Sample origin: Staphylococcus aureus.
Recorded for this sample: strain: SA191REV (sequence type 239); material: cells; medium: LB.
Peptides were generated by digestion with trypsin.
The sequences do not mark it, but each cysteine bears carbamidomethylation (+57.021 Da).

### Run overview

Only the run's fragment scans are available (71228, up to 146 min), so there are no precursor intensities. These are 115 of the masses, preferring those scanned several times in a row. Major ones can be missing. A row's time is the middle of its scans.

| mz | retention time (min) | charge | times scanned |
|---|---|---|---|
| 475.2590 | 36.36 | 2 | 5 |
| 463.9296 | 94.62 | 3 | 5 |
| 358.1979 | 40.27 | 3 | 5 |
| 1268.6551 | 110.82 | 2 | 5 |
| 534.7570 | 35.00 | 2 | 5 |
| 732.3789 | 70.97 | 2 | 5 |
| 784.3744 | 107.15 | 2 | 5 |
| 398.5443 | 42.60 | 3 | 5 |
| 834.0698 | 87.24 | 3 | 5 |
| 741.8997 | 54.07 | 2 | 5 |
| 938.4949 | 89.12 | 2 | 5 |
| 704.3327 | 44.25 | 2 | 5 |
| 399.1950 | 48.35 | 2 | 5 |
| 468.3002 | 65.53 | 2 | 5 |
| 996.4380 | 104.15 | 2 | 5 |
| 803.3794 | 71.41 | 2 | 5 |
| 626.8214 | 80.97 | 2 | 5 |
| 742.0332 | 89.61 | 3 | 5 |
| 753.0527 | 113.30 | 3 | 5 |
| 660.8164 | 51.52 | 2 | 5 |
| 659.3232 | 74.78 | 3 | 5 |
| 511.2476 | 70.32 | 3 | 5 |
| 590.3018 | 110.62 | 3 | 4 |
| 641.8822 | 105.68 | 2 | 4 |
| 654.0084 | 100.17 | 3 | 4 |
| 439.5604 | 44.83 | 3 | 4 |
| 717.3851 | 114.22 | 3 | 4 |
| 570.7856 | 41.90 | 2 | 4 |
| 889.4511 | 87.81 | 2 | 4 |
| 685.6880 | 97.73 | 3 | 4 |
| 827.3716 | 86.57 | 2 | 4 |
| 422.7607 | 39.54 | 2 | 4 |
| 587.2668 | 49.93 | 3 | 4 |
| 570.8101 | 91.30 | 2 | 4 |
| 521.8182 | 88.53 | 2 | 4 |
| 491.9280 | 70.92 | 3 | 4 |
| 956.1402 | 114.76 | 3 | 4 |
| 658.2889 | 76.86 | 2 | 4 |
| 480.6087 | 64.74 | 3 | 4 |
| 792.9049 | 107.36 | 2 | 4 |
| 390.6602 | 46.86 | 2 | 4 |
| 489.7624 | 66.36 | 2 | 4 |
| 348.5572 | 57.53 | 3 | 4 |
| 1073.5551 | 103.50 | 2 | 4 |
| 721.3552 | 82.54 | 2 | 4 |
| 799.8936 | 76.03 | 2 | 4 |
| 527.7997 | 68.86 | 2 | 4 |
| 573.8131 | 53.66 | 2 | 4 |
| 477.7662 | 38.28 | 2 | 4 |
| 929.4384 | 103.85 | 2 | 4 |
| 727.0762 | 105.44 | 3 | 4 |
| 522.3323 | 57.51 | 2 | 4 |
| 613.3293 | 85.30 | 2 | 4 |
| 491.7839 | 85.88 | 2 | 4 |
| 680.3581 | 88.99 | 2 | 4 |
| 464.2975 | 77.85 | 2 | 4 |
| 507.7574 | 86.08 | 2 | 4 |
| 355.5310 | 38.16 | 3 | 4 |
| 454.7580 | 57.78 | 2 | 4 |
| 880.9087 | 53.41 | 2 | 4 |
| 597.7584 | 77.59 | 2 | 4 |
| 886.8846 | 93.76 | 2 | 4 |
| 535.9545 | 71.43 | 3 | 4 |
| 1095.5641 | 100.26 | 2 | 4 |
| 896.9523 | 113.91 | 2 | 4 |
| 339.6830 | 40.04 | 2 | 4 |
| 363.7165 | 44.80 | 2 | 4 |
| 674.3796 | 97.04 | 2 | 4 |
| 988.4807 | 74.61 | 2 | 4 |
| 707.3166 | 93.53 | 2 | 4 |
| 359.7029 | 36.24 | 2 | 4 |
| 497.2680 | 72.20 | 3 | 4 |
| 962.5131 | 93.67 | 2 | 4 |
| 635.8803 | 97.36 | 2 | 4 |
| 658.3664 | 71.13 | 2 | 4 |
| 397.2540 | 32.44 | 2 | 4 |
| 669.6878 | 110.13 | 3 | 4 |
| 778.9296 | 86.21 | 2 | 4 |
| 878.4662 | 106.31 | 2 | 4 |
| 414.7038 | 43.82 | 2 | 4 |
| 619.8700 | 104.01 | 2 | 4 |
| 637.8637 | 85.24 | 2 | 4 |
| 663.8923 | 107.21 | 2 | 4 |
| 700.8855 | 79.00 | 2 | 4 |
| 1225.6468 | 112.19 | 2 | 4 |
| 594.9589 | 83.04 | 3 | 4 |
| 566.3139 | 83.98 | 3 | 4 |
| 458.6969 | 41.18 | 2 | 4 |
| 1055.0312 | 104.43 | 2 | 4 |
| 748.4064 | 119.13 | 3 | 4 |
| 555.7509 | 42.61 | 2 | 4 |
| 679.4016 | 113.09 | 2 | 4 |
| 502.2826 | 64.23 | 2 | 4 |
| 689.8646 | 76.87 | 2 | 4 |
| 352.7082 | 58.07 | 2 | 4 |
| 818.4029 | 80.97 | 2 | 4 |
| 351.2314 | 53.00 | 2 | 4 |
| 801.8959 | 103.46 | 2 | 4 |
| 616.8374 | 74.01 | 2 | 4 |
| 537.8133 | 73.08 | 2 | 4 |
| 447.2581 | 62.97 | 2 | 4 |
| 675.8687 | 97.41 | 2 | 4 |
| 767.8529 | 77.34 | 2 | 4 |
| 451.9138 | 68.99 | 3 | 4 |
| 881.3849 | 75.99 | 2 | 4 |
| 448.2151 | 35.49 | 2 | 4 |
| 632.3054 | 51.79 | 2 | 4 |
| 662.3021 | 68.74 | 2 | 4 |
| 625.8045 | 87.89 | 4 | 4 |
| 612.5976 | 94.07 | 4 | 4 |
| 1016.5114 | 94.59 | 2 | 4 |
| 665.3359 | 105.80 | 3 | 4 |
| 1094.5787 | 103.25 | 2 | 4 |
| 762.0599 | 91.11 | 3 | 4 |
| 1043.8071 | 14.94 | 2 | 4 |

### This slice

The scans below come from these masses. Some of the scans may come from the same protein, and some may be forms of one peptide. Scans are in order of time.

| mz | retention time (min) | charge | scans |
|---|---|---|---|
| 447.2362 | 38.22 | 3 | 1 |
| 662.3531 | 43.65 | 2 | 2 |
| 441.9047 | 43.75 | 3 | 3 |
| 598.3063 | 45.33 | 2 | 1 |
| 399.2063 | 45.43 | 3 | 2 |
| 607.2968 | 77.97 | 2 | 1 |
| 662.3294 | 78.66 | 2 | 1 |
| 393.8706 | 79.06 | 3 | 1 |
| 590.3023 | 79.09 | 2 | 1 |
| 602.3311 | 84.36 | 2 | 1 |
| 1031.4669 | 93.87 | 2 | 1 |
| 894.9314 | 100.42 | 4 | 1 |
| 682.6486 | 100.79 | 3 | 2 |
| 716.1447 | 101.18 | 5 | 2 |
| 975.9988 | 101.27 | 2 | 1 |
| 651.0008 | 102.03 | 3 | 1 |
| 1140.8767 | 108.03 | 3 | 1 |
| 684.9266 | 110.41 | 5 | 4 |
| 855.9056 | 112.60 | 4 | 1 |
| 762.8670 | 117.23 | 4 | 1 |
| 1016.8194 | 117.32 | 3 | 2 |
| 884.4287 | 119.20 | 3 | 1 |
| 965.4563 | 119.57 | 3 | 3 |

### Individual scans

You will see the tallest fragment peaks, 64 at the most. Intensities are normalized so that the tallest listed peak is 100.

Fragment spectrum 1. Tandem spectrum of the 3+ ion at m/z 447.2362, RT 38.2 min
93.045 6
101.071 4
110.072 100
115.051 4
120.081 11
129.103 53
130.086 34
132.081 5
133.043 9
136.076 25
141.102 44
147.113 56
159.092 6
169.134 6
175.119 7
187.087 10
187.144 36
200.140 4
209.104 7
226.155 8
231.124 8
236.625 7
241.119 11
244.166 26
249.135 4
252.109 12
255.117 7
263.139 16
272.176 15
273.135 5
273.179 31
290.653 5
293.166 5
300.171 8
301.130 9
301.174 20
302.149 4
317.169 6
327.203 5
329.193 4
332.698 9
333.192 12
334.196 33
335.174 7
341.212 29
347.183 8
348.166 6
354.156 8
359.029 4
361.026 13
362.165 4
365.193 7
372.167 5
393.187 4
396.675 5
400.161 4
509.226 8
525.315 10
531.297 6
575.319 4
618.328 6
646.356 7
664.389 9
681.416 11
Proposed peptide: KHNLHATFM[Oxidation]PK
Assignment confidence: 0.40
Alternatives: other, probability 0.60
Source protein: Glutamine synthetase (glnA, P0A040), if the peptide is right
Assignments: 147.113 (y1); 244.166 (y2); 129.103 (y1-H2O); 130.086 (y1-NH3); 226.155 (y2-H2O); 327.203 (y3-CH4SO); 575.319 (y5-CH4SO); 646.356 (y6-CH4SO); 249.135 (b2-NH3); 365.193 (internal HNL); 110.072 (immonium H); 120.081 (immonium F)

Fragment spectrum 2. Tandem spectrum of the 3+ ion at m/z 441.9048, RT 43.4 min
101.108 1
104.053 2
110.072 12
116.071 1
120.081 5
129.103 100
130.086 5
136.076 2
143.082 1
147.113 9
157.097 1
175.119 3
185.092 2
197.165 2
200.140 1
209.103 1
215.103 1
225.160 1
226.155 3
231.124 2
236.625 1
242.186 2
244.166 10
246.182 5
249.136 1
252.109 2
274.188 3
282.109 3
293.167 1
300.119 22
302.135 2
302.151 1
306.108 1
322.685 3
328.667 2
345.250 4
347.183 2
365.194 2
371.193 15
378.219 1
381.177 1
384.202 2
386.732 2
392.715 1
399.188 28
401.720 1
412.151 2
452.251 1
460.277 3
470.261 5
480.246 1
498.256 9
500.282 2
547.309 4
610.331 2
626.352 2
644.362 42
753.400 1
Proposed peptide: KHNLHATFMPK
Assignment confidence: 0.60
Alternatives: other, probability 0.40
Source protein: Glutamine synthetase (glnA, P0A040), if the peptide is right
Assignments: 147.113 (y1); 244.166 (y2); 401.720 (b7²⁺); 129.103 (y1-H2O); 130.086 (y1-NH3); 226.155 (y2-H2O); 249.136 (b2-NH3); 392.715 (b7-H2O²⁺); 101.108 (a1); 104.053 (immonium M); 110.072 (immonium H); 120.081 (immonium F)

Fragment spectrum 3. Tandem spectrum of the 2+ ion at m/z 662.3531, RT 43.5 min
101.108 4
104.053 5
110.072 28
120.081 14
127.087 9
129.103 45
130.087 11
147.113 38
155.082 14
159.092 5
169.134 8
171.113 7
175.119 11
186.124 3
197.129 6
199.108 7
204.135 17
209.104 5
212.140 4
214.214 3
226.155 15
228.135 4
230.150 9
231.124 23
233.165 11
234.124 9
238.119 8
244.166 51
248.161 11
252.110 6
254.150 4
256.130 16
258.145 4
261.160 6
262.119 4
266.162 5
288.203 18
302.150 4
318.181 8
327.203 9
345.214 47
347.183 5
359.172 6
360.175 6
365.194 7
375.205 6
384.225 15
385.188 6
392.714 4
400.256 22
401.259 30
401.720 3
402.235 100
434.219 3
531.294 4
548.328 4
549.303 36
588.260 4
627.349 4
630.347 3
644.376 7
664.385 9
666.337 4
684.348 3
Proposed peptide: KHNLHATFMPK
Assignment confidence: 0.99
Source protein: Glutamine synthetase (glnA, P0A040)
Assignments: 147.113 (y1); 244.166 (y2); 375.205 (y3); 266.162 (b2); 630.347 (b5); 401.720 (b7²⁺); 129.103 (y1-H2O); 130.087 (y1-NH3); 226.155 (y2-H2O); 392.714 (b7-H2O²⁺); 101.108 (a1); 365.194 (internal HNL); 104.053 (immonium M); 110.072 (immonium H); 120.081 (immonium F)

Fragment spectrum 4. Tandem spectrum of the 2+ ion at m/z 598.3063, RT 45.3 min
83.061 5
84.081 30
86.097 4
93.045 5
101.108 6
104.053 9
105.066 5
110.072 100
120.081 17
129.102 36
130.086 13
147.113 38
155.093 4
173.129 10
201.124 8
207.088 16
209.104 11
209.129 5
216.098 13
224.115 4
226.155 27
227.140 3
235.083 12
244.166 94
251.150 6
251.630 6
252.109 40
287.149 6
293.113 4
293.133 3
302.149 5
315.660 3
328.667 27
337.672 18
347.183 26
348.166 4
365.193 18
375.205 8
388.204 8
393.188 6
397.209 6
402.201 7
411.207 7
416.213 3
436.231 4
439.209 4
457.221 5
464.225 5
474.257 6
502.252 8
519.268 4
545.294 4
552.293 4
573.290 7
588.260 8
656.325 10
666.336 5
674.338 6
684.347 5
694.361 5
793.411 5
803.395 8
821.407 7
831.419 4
Against scan 3, the neutral mass is about 128.09 Da lighter. Shared peaks include scan 3's y1, y2 and y3. Shifted by that mass, divided by the ion's charge: scan 3's b5 to 502.252 (b4 here), b7²⁺ to 337.672 (b6²⁺ here).
Proposed peptide: HNLHATFMPK
Assignment confidence: 0.99
Source protein: Glutamine synthetase (glnA, P0A040)
Assignments: 147.113 (y1); 244.166 (y2); 375.205 (y3); 694.361 (y6); 831.419 (y7); 416.213 (y7²⁺); 252.109 (b2); 365.193 (b3); 502.252 (b4); 573.290 (b5); 287.149 (b5²⁺); 674.338 (b6); 337.672 (b6²⁺); 821.407 (b7); 411.207 (b7²⁺); 129.102 (y1-H2O); 130.086 (y1-NH3); 226.155 (y2-H2O); 227.140 (y2-NH3); 235.083 (b2-NH3); 347.183 (b3-H2O); 348.166 (b3-NH3); 656.325 (b6-H2O); 328.667 (b6-H2O²⁺); 803.395 (b7-H2O); 402.201 (b7-H2O²⁺); 224.115 (a2); 474.257 (a4); 545.294 (a5); 793.411 (a7); 209.104 (internal HA); 251.150 (internal LH); 436.231 (internal NLHA); 457.221 (internal HATF); 84.081 (immonium K-NH3); 86.097 (immonium L/I); 101.108 (immonium K); 104.053 (immonium M); 110.072 (immonium H); 120.081 (immonium F)

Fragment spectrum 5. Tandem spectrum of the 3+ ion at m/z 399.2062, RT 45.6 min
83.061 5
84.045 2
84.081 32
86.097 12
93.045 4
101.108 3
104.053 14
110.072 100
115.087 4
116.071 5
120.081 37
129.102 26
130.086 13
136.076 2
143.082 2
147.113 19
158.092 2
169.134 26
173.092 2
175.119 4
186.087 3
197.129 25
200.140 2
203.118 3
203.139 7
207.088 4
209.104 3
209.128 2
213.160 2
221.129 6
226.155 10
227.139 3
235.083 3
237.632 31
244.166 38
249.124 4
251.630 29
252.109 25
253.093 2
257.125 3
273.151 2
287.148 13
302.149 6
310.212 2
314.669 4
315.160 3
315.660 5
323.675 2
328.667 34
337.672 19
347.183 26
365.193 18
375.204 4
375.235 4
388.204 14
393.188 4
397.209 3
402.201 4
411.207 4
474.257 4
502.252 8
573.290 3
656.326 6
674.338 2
Same neutral mass as scan 4, in a different charge state and at about the same time. The peaks in common include that scan's b5, b5²⁺, b6, b6²⁺, b7²⁺, y1, y2 and y3.
Proposed peptide: HNLHATFMPK
Assignment confidence: 0.99
Source protein: Glutamine synthetase (glnA, P0A040)
Assignments: 147.113 (y1); 244.166 (y2); 375.204 (y3); 252.109 (b2); 365.193 (b3); 502.252 (b4); 251.630 (b4²⁺); 573.290 (b5); 287.148 (b5²⁺); 674.338 (b6); 337.672 (b6²⁺); 411.207 (b7²⁺); 129.102 (y1-H2O); 130.086 (y1-NH3); 226.155 (y2-H2O); 227.139 (y2-NH3); 235.083 (b2-NH3); 347.183 (b3-H2O); 656.326 (b6-H2O); 328.667 (b6-H2O²⁺); 402.201 (b7-H2O²⁺); 474.257 (a4); 173.092 (internal AT); 209.104 (internal HA); 221.129 (internal TF-CO); 249.124 (internal TF); 84.081 (immonium K-NH3); 86.097 (immonium L/I); 101.108 (immonium K); 104.053 (immonium M); 110.072 (immonium H); 120.081 (immonium F)

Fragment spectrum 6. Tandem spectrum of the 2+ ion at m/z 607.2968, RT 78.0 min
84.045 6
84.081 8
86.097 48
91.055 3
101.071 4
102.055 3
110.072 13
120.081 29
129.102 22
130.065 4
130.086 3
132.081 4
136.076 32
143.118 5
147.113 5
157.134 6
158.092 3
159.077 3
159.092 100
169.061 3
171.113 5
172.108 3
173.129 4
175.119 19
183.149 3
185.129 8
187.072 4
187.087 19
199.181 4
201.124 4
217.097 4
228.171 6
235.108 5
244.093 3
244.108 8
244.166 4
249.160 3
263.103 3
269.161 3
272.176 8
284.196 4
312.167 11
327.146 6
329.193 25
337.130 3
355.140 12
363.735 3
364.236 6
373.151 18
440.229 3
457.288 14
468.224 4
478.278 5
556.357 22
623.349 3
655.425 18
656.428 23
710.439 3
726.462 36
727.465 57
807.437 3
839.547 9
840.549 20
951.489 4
Proposed peptide: FDGSSIEGFVR
Assignment confidence: 0.40
Alternatives: other, probability 0.60
Source protein: Glutamine synthetase (glnA, P0A040), if the peptide is right
Assignments: 175.119 (y1); 478.278 (y4); 807.437 (y7); 951.489 (y9); 263.103 (b2); 158.092 (y1-NH3); 235.108 (a2); 84.045 (immonium E-H2O); 86.097 (immonium L/I); 102.055 (immonium E); 120.081 (immonium F)

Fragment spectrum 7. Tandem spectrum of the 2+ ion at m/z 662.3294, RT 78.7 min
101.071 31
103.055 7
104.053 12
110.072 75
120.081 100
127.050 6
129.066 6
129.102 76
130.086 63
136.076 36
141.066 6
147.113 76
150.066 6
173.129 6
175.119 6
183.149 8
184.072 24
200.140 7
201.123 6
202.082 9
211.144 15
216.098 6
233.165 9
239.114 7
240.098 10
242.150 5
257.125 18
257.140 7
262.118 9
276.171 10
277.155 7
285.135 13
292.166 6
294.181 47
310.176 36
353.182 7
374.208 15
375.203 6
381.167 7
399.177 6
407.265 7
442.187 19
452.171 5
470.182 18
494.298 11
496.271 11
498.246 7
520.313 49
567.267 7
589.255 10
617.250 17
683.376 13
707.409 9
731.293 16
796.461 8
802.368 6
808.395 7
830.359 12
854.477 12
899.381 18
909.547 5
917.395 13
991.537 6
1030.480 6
Proposed peptide: GSGMHFNVSLFK
Assignment confidence: 0.99
Source protein: Glutamine synthetase (glnA, P0A040)
Assignments: 147.113 (y1); 294.181 (y2); 407.265 (y3); 494.298 (y4); 707.409 (y6); 854.477 (y7); 991.537 (y8); 496.271 (y8²⁺); 202.082 (b3); 470.182 (b5); 617.250 (b6); 731.293 (b7); 830.359 (b8); 917.395 (b9); 1030.480 (b10); 129.102 (y1-H2O); 130.086 (y1-NH3); 276.171 (y2-H2O); 277.155 (y2-NH3); 127.050 (b2-H2O); 184.072 (b3-H2O); 452.171 (b5-H2O); 899.381 (b9-H2O); 442.187 (a5); 589.255 (a6); 802.368 (a8); 173.129 (internal SL-CO); 201.123 (internal SL); 257.140 (internal HF-CO); 262.118 (internal FN); 285.135 (internal HF); 399.177 (internal HFN); 498.246 (internal HFNV); 104.053 (immonium M); 110.072 (immonium H); 120.081 (immonium F)

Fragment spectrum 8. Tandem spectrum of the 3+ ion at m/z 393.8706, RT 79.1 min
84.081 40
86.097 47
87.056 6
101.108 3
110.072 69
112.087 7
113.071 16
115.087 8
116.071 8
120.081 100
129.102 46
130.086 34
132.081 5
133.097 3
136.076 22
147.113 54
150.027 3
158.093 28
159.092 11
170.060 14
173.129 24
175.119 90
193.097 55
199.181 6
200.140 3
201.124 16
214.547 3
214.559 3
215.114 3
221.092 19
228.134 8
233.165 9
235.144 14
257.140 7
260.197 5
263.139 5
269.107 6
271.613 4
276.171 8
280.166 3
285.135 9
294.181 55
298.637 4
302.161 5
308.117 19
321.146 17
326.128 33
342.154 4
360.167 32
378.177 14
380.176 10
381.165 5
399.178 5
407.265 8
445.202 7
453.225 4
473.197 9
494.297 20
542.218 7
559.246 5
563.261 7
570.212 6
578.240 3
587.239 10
Relative to scan 7, the neutral mass is about 144.05 Da lighter. The peaks in common include that scan's y1, y2, y3 and y4. Shifted by that mass: that scan's b5 to 326.128 (b3 here), b6 to 473.197 (b4 here), b7 to 587.239 (b5 here).
Proposed peptide: GMHFNVSLFK
Assignment confidence: 0.99
Source protein: Glutamine synthetase (glnA, P0A040)
Assignments: 147.113 (y1); 294.181 (y2); 407.265 (y3); 494.297 (y4); 326.128 (b3); 473.197 (b4); 587.239 (b5); 129.102 (y1-H2O); 130.086 (y1-NH3); 276.171 (y2-H2O); 308.117 (b3-H2O); 570.212 (b5-NH3); 445.202 (a4); 559.246 (a5); 173.129 (internal SL-CO); 201.124 (internal SL); 257.140 (internal HF-CO); 269.107 (internal MH); 285.135 (internal HF); 399.178 (internal HFN); 84.081 (immonium K-NH3); 86.097 (immonium L/I); 87.056 (immonium N); 101.108 (immonium K); 110.072 (immonium H); 120.081 (immonium F)

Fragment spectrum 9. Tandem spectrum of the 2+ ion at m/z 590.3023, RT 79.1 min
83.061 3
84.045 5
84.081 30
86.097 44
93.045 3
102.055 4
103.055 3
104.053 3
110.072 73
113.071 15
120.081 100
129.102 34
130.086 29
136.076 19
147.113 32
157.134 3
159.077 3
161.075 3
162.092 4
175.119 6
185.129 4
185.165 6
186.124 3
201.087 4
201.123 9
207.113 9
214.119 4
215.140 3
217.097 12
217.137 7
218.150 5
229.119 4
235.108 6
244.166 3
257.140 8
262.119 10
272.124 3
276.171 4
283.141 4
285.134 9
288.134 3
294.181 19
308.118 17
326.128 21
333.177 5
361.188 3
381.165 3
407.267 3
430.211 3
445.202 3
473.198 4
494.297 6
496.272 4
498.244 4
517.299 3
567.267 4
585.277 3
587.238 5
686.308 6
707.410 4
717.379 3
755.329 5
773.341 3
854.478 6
The same neutral mass as scan 8, in a different charge state and at about the same time. Shared peaks include scan 8's b3, b4, b5, y1, y2, y3 and y4.
Proposed peptide: GMHFNVSLFK
Assignment confidence: 0.99
Source protein: Glutamine synthetase (glnA, P0A040)
Assignments: 147.113 (y1); 294.181 (y2); 407.267 (y3); 494.297 (y4); 707.410 (y6); 854.478 (y7); 496.272 (y8²⁺); 326.128 (b3); 473.198 (b4); 587.238 (b5); 686.308 (b6); 773.341 (b7); 129.102 (y1-H2O); 130.086 (y1-NH3); 276.171 (y2-H2O); 308.118 (b3-H2O); 755.329 (b7-H2O); 161.075 (a2); 445.202 (a4); 186.124 (internal NV-CO); 201.123 (internal SL); 214.119 (internal NV); 257.140 (internal HF-CO); 262.119 (internal FN); 285.134 (internal HF); 361.188 (internal FNV); 498.244 (internal HFNV); 84.081 (immonium K-NH3); 86.097 (immonium L/I); 104.053 (immonium M); 110.072 (immonium H); 120.081 (immonium F)

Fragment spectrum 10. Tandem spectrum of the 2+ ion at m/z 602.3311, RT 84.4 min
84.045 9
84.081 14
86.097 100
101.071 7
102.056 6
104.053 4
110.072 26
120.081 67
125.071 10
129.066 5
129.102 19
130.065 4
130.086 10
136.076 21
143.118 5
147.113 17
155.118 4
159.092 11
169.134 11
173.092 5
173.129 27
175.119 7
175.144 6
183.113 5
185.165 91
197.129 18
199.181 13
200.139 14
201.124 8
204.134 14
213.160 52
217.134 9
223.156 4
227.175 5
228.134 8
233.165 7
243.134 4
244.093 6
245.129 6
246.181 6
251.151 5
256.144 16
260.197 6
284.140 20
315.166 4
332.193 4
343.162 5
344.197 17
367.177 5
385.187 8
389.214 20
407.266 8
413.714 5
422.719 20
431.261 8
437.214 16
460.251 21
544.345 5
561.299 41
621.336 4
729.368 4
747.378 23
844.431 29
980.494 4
Proposed peptide: VIFPWTAGQGK
Assignment confidence: 0.99
Source protein: Glutamine synthetase (glnA, P0A040)
Assignments: 147.113 (y1); 204.134 (y2); 332.193 (y3); 389.214 (y4); 460.251 (y5); 561.299 (y6); 747.378 (y7); 844.431 (y8); 422.719 (y8²⁺); 213.160 (b2); 129.102 (y1-H2O); 130.086 (y1-NH3); 315.166 (y3-NH3); 729.368 (y7-H2O); 413.714 (y8-H2O²⁺); 185.165 (a2); 129.066 (internal AG); 173.092 (internal TA); 217.134 (internal FP-CO); 245.129 (internal FP); 256.144 (internal PW-CO); 284.140 (internal PW); 367.177 (internal PWT-H2O); 385.187 (internal PWT); 84.045 (immonium Q-NH3); 84.081 (immonium K-NH3); 86.097 (immonium L/I); 101.071 (immonium Q); 120.081 (immonium F); 159.092 (immonium W)

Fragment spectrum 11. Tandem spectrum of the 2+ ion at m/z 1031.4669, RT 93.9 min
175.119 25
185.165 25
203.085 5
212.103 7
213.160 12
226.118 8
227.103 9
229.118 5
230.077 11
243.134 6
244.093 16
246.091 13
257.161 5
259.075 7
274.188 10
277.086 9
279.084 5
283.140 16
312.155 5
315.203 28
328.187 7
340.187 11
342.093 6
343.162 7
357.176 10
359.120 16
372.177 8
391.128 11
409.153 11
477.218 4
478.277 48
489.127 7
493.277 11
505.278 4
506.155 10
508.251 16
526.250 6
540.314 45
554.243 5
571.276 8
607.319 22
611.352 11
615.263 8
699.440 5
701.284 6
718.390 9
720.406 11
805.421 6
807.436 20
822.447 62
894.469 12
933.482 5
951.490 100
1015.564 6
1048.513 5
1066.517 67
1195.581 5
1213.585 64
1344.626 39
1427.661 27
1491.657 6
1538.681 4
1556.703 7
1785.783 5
Proposed peptide: VLDNEM[Oxidation]MFDGSSIEGFVR
Assignment confidence: 0.99
Source protein: Glutamine synthetase (glnA, P0A040)
Assignments: 175.119 (y1); 274.188 (y2); 478.277 (y4); 607.319 (y5); 720.406 (y6); 807.436 (y7); 894.469 (y8); 951.490 (y9); 1066.517 (y10); 1213.585 (y11); 1344.626 (y12); 1491.657 (y13); 213.160 (b2); 328.187 (b3); 571.276 (b5); 257.161 (y2-NH3); 933.482 (y9-H2O); 1048.513 (y10-H2O); 1195.581 (y11-H2O); 1427.661 (y13-CH4SO); 1556.703 (y14-CH4SO); 1785.783 (y16-CH4SO); 554.243 (b5-NH3); 701.284 (b6-NH3); 185.165 (a2); 229.118 (internal LD); 230.077 (internal DN); 243.134 (internal IE); 244.093 (internal NE); 259.075 (internal EM[Oxidation]-H2O); 277.086 (internal EM[Oxidation]); 279.084 (internal M[Oxidation]M); 343.162 (internal LDN); 359.120 (internal DNE); 391.128 (internal NEM[Oxidation]); 506.155 (internal DNEM[Oxidation])

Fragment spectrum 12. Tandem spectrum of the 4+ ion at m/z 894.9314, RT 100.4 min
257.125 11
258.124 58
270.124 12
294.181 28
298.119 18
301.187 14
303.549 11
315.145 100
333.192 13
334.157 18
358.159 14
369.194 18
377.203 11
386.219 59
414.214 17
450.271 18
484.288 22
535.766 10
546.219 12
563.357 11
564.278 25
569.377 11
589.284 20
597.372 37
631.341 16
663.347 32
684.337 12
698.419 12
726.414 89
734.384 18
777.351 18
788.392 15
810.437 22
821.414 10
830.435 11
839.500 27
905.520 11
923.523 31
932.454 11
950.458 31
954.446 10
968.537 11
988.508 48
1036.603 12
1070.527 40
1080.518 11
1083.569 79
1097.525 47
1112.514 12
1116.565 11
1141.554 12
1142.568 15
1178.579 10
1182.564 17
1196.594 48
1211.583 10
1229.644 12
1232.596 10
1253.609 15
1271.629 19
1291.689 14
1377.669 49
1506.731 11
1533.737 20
Proposed peptide: RDIVLELEDMGFDIEASHHEVAPGQHEIDFK
Assignment confidence: 0.90
Source protein: Glutamine synthetase (glnA, P0A040)
Assignments: 294.181 (y2); 788.392 (y6); 1070.527 (y9); 535.766 (y9²⁺); 1141.554 (y10); 414.214 (y11³⁺); 1506.731 (y13); 484.288 (b4); 597.372 (b5); 726.414 (b6); 839.500 (b7); 968.537 (b8); 1083.569 (b9); 1271.629 (b11); 1533.737 (b13); 1196.594 (b10-H2O); 1253.609 (b11-H2O); 569.377 (a5); 698.419 (a6); 358.159 (internal LED); 1142.568 (y10+i)

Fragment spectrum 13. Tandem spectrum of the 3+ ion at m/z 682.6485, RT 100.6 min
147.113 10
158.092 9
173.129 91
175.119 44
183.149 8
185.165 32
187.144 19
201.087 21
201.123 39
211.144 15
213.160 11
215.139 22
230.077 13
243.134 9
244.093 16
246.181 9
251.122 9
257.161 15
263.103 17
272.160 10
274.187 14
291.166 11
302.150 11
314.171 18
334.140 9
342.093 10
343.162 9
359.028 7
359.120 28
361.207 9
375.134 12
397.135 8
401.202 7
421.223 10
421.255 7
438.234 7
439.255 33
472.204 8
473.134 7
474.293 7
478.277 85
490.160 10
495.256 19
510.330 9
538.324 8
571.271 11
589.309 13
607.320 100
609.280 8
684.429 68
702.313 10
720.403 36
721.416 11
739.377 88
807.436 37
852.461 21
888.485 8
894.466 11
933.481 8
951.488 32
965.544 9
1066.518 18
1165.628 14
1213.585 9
Against scan 11, the neutral mass is about 16.00 Da lighter. Recurring here: scan 11's y4, y5, y6, y7, y8, y9, y10 and y11.
Proposed peptide: VLDNEMMFDGSSIEGFVR
Assignment confidence: 0.99
Source protein: Glutamine synthetase (glnA, P0A040)
Assignments: 175.119 (y1); 274.187 (y2); 421.255 (y3); 478.277 (y4); 607.320 (y5); 720.403 (y6); 807.436 (y7); 894.466 (y8); 951.488 (y9); 1066.518 (y10); 1213.585 (y11); 213.160 (b2); 571.271 (b5); 702.313 (b6); 158.092 (y1-NH3); 257.161 (y2-NH3); 589.309 (y5-H2O); 933.481 (y9-H2O); 185.165 (a2); 334.140 (internal EGF); 343.162 (internal LDN); 359.120 (internal DNE); 375.134 (internal NEM); 472.204 (internal LDNE); 490.160 (internal DNEM)

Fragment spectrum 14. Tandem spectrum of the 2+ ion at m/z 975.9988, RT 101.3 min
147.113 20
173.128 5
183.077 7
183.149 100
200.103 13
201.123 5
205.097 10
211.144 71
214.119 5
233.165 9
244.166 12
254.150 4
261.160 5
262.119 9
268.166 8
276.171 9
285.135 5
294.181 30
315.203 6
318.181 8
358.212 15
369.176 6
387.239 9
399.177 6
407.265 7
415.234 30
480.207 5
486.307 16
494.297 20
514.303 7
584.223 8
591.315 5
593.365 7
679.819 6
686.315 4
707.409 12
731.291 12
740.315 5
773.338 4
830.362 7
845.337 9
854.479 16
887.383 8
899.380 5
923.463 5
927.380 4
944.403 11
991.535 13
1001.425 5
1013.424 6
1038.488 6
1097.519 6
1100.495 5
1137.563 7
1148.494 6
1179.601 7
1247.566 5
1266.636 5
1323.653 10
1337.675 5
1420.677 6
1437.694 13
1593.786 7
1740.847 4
Compared with scan 7, this peptide measures about 627.34 Da heavier. Recurring here: that scan's y1, y2, y3, y4, y6, y7 and y8. Moved by the same mass: that scan's b5 to 1097.519 (b11 here).
Proposed peptide: PLFGVNGSGMHFNVSLFK
Assignment confidence: 0.99
Source protein: Glutamine synthetase (glnA, P0A040)
Assignments: 147.113 (y1); 294.181 (y2); 407.265 (y3); 494.297 (y4); 593.365 (y5); 707.409 (y6); 854.479 (y7); 991.535 (y8); 1179.601 (y10); 1266.636 (y11); 1323.653 (y12); 1437.694 (y13); 1593.786 (y15); 1740.847 (y16); 211.144 (b2); 358.212 (b3); 415.234 (b4); 514.303 (b5); 1097.519 (b11); 679.819 (b13²⁺); 276.171 (y2-H2O); 1420.677 (y13-NH3); 183.149 (a2); 387.239 (a4); 486.307 (a5); 173.128 (internal SL-CO); 201.123 (internal SL); 205.097 (internal FG); 214.119 (internal VN); 233.165 (internal LF-CO); 261.160 (internal LF); 262.119 (internal FN); 285.135 (internal HF); 318.181 (internal LFG); 399.177 (internal HFN)

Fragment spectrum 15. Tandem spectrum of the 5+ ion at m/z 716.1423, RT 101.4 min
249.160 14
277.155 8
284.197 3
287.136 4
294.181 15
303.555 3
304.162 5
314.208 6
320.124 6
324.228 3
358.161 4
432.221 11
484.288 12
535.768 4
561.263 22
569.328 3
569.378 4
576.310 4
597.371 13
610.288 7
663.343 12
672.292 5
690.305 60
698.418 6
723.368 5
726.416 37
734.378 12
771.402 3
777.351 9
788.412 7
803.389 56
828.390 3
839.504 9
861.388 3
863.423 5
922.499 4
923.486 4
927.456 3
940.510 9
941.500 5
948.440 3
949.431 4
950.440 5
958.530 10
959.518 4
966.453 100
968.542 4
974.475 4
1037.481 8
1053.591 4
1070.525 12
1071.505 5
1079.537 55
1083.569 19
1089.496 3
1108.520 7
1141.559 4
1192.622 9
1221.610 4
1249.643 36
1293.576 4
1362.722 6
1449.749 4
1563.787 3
The same neutral mass as scan 12, at another charge. The peaks in common include that scan's b6, b7, b8, b9, y2, y9, y9²⁺ and y10.
Proposed peptide: RDIVLELEDMGFDIEASHHEVAPGQHEIDFK
Assignment confidence: 0.90
Source protein: Glutamine synthetase (glnA, P0A040)
Assignments: 294.181 (y2); 1070.525 (y9); 535.768 (y9²⁺); 1141.559 (y10); 484.288 (b4); 597.371 (b5); 726.416 (b6); 839.504 (b7); 968.542 (b8); 1083.569 (b9); 277.155 (y2-NH3); 1071.505 (y19-NH3²⁺); 569.378 (a5); 698.418 (a6)
Looks chimeric with: FGIPSYYVIASSEASSNLSR (3+), giving 576.310 (y5); 663.343 (y6); 734.378 (y7); 828.390 (b7); 863.423 (y8); 927.456 (b8); 1037.481 (y10); 1108.520 (y11); 1221.610 (y12)

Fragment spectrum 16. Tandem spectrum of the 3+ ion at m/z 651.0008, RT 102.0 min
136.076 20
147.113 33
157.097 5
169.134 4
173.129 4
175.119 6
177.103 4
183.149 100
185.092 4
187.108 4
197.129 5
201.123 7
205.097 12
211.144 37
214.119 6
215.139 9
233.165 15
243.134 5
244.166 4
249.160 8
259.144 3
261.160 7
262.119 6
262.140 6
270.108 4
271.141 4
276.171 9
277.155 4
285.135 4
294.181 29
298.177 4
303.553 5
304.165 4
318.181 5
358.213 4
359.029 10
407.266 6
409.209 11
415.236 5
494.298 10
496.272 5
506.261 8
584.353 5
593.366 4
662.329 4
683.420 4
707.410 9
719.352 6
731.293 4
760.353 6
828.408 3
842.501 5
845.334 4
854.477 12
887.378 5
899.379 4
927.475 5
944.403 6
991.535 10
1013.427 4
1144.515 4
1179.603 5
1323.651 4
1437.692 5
The same neutral mass as scan 14, in a different charge state. Shared peaks include that scan's y4, y5, y6, y7, y8, y10, y12 and y13.
Proposed peptide: PLFGVNGSGMHFNVSLFK
Assignment confidence: 0.99
Source protein: Glutamine synthetase (glnA, P0A040)
Assignments: 147.113 (y1); 294.181 (y2); 407.266 (y3); 494.298 (y4); 593.366 (y5); 707.410 (y6); 854.477 (y7); 991.535 (y8); 496.272 (y8²⁺); 1179.603 (y10); 1323.651 (y12); 662.329 (y12²⁺); 1437.692 (y13); 719.352 (y13²⁺); 927.475 (y17²⁺); 211.144 (b2); 358.213 (b3); 415.236 (b4); 276.171 (y2-H2O); 277.155 (y2-NH3); 183.149 (a2); 157.097 (internal GV); 173.129 (internal SL-CO); 177.103 (internal FG-CO); 187.108 (internal VS); 201.123 (internal SL); 205.097 (internal FG); 214.119 (internal VN); 233.165 (internal LF-CO); 261.160 (internal LF); 262.119 (internal FN); 271.141 (internal GVN); 285.135 (internal HF); 304.165 (internal FGV); 318.181 (internal LFG)

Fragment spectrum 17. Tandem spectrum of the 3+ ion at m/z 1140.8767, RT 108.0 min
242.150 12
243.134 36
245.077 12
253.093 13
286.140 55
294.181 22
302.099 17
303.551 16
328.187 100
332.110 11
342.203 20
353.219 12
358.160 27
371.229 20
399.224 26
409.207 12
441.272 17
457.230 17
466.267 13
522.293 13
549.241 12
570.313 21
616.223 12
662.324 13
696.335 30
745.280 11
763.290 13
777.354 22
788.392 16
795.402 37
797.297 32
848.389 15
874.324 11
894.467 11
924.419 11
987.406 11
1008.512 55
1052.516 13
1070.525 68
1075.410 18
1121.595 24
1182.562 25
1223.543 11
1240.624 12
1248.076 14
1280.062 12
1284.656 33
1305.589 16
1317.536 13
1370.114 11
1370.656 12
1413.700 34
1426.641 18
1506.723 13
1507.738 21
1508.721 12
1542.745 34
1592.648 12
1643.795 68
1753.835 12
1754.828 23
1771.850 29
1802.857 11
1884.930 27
Relative to scan 12, this peptide measures about 156.09 Da lighter. Recurring here: scan 12's y2, y6, y9 and y13. Shifted by that mass: scan 12's b6 to 570.313 (b5 here).
Proposed peptide: DIVLELEDMGFDIEASHHEVAPGQHEIDFK
Assignment confidence: 0.90
Source protein: Glutamine synthetase (glnA, P0A040)
Assignments: 294.181 (y2); 409.207 (y3); 522.293 (y4); 788.392 (y6); 1070.525 (y9); 1240.624 (y11); 1506.723 (y13); 1643.795 (y14); 328.187 (b3); 441.272 (b4); 570.313 (b5); 1052.516 (y9-H2O); 342.203 (internal VLE); 358.160 (internal LED); 549.241 (internal PGQHE); 662.324 (internal PGQHEI); 1507.738 (y13+i)

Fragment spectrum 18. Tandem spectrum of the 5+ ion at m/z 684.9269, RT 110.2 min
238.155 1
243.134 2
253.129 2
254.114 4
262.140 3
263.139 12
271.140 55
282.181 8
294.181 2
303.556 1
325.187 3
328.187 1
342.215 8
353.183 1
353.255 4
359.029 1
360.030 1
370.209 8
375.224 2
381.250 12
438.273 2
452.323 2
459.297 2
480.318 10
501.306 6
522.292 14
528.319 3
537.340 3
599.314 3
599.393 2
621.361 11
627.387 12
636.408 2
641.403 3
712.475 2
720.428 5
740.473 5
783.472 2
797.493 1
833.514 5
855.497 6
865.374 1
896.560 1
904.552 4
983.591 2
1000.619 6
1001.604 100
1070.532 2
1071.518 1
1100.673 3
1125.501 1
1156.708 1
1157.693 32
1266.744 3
Same neutral mass as scan 17, at another charge, but 2 min later. Shared peaks include that scan's b3, y2, y4 and y9.
Proposed peptide: DIVLELEDMGFDIEASHHEVAPGQHEIDFK
Assignment confidence: 0.60
Alternatives: other, probability 0.40
Source protein: Glutamine synthetase (glnA, P0A040), if the peptide is right
Assignments: 294.181 (y2); 522.292 (y4); 1070.532 (y9); 328.187 (b3); 1071.518 (y19-NH3²⁺)
Looks chimeric with: NVGVPALVVFLNK (2+), giving 271.140 (b3); 370.209 (b4); 1000.619 (y9); 1156.708 (y11)

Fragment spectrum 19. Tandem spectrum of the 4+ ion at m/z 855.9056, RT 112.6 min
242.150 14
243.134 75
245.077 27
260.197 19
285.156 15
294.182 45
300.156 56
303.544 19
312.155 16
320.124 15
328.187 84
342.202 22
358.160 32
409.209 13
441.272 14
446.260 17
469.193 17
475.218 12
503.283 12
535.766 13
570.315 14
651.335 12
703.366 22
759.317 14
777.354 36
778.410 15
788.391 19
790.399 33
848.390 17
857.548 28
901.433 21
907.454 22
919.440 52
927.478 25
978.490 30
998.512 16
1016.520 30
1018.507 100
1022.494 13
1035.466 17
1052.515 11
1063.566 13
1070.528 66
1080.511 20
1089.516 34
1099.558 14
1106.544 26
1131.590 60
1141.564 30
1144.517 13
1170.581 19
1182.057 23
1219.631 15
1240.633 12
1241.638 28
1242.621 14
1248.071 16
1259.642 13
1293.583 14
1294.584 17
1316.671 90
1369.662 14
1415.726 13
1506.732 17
Same neutral mass as scan 17, in a different charge state, but 5 min later. Recurring here: scan 17's b4, b5, y2, y3, y6, y9, y11 and y13.
Proposed peptide: DIVLELEDMGFDIEASHHEVAPGQHEIDFK
Assignment confidence: 0.99
Source protein: Glutamine synthetase (glnA, P0A040)
Assignments: 294.182 (y2); 409.209 (y3); 651.335 (y5); 788.391 (y6); 1070.528 (y9); 535.766 (y9²⁺); 1141.564 (y10); 1240.633 (y11); 1369.662 (y12); 1506.732 (y13); 901.433 (y16²⁺); 1022.494 (y18²⁺); 1182.057 (y21²⁺); 328.187 (b3); 441.272 (b4); 570.315 (b5); 927.478 (b8); 1052.515 (y9-H2O); 300.156 (internal EVA); 320.124 (internal GFD); 342.202 (internal VLE); 358.160 (internal LED)

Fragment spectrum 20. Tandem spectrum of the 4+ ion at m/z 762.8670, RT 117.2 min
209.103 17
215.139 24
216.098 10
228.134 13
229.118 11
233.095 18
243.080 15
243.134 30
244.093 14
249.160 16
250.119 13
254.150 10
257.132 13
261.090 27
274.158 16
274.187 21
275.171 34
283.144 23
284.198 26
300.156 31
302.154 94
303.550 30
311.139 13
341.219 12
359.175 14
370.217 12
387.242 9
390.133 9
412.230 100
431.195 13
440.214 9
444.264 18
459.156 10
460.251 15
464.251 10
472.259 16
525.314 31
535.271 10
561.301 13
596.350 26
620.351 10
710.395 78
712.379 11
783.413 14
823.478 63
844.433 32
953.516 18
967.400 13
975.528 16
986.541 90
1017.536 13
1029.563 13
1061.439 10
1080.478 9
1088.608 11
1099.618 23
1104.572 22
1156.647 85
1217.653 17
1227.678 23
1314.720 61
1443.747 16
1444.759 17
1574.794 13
Relative to scan 10, the neutral mass is about 1844.79 Da heavier. The peaks in common include that scan's y5, y6 and y8.
Proposed peptide: IEESDMYLHPDLDTWVIFPWTAGQGK
Assignment confidence: 0.60
Alternatives: other, probability 0.40
Source protein: Glutamine synthetase (glnA, P0A040), if the peptide is right
Assignments: 460.251 (y5); 561.301 (y6); 844.433 (y8); 243.134 (b2); 215.139 (a2)
Looks chimeric with: MGILGIEMESAGLYLNAIHAGK (3+), giving 275.171 (y3); 302.154 (b3); 412.230 (y4); 472.259 (b5); 525.314 (y5); 596.350 (y6); 710.395 (y7); 823.478 (y8); 986.541 (y9); 1156.647 (y11); 1314.720 (y13); 1574.794 (y15)

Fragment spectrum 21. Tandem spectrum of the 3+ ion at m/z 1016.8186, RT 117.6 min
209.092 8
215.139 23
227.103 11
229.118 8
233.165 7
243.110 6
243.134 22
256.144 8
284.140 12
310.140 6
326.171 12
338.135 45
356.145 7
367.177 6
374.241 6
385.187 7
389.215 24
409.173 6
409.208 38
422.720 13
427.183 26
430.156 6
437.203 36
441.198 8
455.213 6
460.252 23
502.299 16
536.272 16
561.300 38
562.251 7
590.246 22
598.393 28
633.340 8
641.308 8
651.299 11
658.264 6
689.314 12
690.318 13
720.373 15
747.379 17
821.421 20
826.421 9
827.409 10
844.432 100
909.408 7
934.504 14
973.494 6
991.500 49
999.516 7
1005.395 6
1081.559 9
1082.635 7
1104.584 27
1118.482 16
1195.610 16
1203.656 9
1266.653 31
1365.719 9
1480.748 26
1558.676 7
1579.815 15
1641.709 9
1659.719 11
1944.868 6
Relative to scan 10, the neutral mass is about 1844.79 Da heavier. The peaks in common include that scan's y4, y5, y6, y7, y8 and y8²⁺.
Proposed peptide: IEESDMYLHPDLDTWVIFPWTAGQGK
Assignment confidence: 0.90
Source protein: Glutamine synthetase (glnA, P0A040)
Assignments: 389.215 (y4); 460.252 (y5); 561.300 (y6); 747.379 (y7); 844.432 (y8); 422.720 (y8²⁺); 991.500 (y9); 1104.584 (y10); 1203.656 (y11); 243.134 (b2); 1118.482 (b9); 1558.676 (b13); 1659.719 (b14); 1944.868 (b16); 826.421 (y8-H2O); 827.409 (y8-NH3); 973.494 (y9-H2O); 441.198 (b4-H2O); 1641.709 (b14-H2O); 215.139 (a2); 229.118 (internal DL); 243.110 (internal GQG); 256.144 (internal PW-CO); 284.140 (internal PW); 326.171 (internal PDL); 367.177 (internal PWT-H2O); 385.187 (internal PWT); 641.308 (internal PWTAGQ)
Looks chimeric with: EPEVVDVANFLTSMGANIK (2+), giving 227.103 (b2); 356.145 (b3); 374.241 (y3); 455.213 (b4); 502.299 (y5); 633.340 (y6); 720.373 (y7); 821.421 (y8); 934.504 (y9); 1195.610 (y11); 1266.653 (y12); 1365.719 (y13); 1480.748 (y14); 1579.815 (y15)

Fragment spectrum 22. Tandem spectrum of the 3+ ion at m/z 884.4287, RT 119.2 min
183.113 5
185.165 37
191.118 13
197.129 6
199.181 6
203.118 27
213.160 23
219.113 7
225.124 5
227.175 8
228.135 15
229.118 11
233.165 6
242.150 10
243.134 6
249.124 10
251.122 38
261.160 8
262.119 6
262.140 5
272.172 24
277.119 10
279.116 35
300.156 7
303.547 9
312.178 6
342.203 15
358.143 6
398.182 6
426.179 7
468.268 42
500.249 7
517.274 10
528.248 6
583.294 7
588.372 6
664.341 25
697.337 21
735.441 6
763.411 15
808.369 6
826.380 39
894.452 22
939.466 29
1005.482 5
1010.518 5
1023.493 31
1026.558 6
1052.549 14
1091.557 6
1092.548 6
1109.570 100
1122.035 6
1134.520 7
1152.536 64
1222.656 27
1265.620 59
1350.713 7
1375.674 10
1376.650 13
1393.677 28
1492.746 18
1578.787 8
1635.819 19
Proposed peptide: AFFDPNTEMGLTETAYQFTAGVLK
Assignment confidence: 0.60
Alternatives: other, probability 0.40
Source protein: Glutamine synthetase (glnA, P0A040), if the peptide is right
Assignments: 588.372 (y6); 735.441 (y7); 1026.558 (y9); 219.113 (b2); 191.118 (a2)

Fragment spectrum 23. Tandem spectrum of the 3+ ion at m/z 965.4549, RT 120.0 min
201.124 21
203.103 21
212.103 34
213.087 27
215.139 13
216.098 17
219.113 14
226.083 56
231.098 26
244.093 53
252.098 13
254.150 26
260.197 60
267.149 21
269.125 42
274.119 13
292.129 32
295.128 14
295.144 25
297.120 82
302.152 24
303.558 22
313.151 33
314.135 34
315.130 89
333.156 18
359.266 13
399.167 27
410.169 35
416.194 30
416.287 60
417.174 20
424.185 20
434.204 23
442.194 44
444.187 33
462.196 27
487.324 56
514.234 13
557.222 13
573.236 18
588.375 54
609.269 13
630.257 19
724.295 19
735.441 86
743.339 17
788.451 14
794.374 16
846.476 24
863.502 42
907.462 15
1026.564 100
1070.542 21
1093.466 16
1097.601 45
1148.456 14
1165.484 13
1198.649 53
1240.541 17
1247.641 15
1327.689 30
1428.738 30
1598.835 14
Proposed peptide: ENAFFDPNTEMGLTETAYQFTAGVLK
Assignment confidence: 0.99
Source protein: Glutamine synthetase (glnA, P0A040)
Assignments: 260.197 (y2); 359.266 (y3); 416.287 (y4); 487.324 (y5); 588.375 (y6); 735.441 (y7); 863.502 (y8); 1026.564 (y9); 1097.601 (y10); 1198.649 (y11); 1327.689 (y12); 1428.738 (y13); 1598.835 (y15); 244.093 (b2); 315.130 (b3); 462.196 (b4); 609.269 (b5); 724.295 (b6); 1165.484 (b10); 846.476 (y8-NH3); 226.083 (b2-H2O); 297.120 (b3-H2O); 444.187 (b4-H2O); 1148.456 (b10-NH3); 216.098 (a2); 434.204 (a4); 203.103 (internal TE-CO); 212.103 (internal PN); 213.087 (internal DP); 215.139 (internal LT); 219.113 (internal AF); 231.098 (internal TE); 267.149 (internal FF-CO); 292.129 (internal YQ); 295.144 (internal FF); 302.152 (internal MGL); 313.151 (internal PNT); 333.156 (internal NAF); 410.169 (internal FFD); 442.194 (internal PNTE); 573.236 (internal PNTEM); 630.257 (internal PNTEMG)

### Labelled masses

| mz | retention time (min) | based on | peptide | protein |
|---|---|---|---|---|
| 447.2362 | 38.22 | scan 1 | KHNLHATFM[Oxidation]PK (only a guess) | glnA, if the peptide is right |
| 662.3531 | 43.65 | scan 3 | KHNLHATFMPK | glnA |
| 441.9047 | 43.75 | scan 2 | KHNLHATFMPK (uncertain) | glnA, if the peptide is right |
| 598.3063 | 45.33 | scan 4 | HNLHATFMPK | glnA |
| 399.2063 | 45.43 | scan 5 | HNLHATFMPK | glnA |
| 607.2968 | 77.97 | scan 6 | FDGSSIEGFVR (only a guess) | glnA, if the peptide is right |
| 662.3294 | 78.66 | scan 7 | GSGMHFNVSLFK | glnA |
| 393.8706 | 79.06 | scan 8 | GMHFNVSLFK | glnA |
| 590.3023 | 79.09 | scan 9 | GMHFNVSLFK | glnA |
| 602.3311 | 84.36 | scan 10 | VIFPWTAGQGK | glnA |
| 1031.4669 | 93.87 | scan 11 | VLDNEM[Oxidation]MFDGSSIEGFVR | glnA |
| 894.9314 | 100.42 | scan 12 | RDIVLELEDMGFDIEASHHEVAPGQHEIDFK | glnA |
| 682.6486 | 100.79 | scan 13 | VLDNEMMFDGSSIEGFVR | glnA |
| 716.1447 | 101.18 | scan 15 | RDIVLELEDMGFDIEASHHEVAPGQHEIDFK | glnA |
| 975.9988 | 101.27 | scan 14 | PLFGVNGSGMHFNVSLFK | glnA |
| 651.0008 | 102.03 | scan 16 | PLFGVNGSGMHFNVSLFK | glnA |
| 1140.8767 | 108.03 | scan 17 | DIVLELEDMGFDIEASHHEVAPGQHEIDFK | glnA |
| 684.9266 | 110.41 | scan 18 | DIVLELEDMGFDIEASHHEVAPGQHEIDFK (uncertain) | glnA, if the peptide is right |
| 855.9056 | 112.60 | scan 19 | DIVLELEDMGFDIEASHHEVAPGQHEIDFK | glnA |
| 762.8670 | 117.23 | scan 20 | IEESDMYLHPDLDTWVIFPWTAGQGK (uncertain) | glnA, if the peptide is right |
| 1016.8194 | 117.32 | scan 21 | IEESDMYLHPDLDTWVIFPWTAGQGK | glnA |
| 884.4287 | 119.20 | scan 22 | AFFDPNTEMGLTETAYQFTAGVLK (uncertain) | glnA, if the peptide is right |
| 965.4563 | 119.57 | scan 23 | ENAFFDPNTEMGLTETAYQFTAGVLK | glnA |

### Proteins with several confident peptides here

- Scans 3, 4, 5, 7, 8, 9, 10, 11, 12, 13, 14, 15, 16, 17, 19, 21 and 23: 11 peptides of Glutamine synthetase (glnA, P0A040). These scans cover residues 47-90, 172-202, 226-254 and 257-282 of its 446 residues. Scans 1, 2, 6, 18, 20 and 22 may belong here too.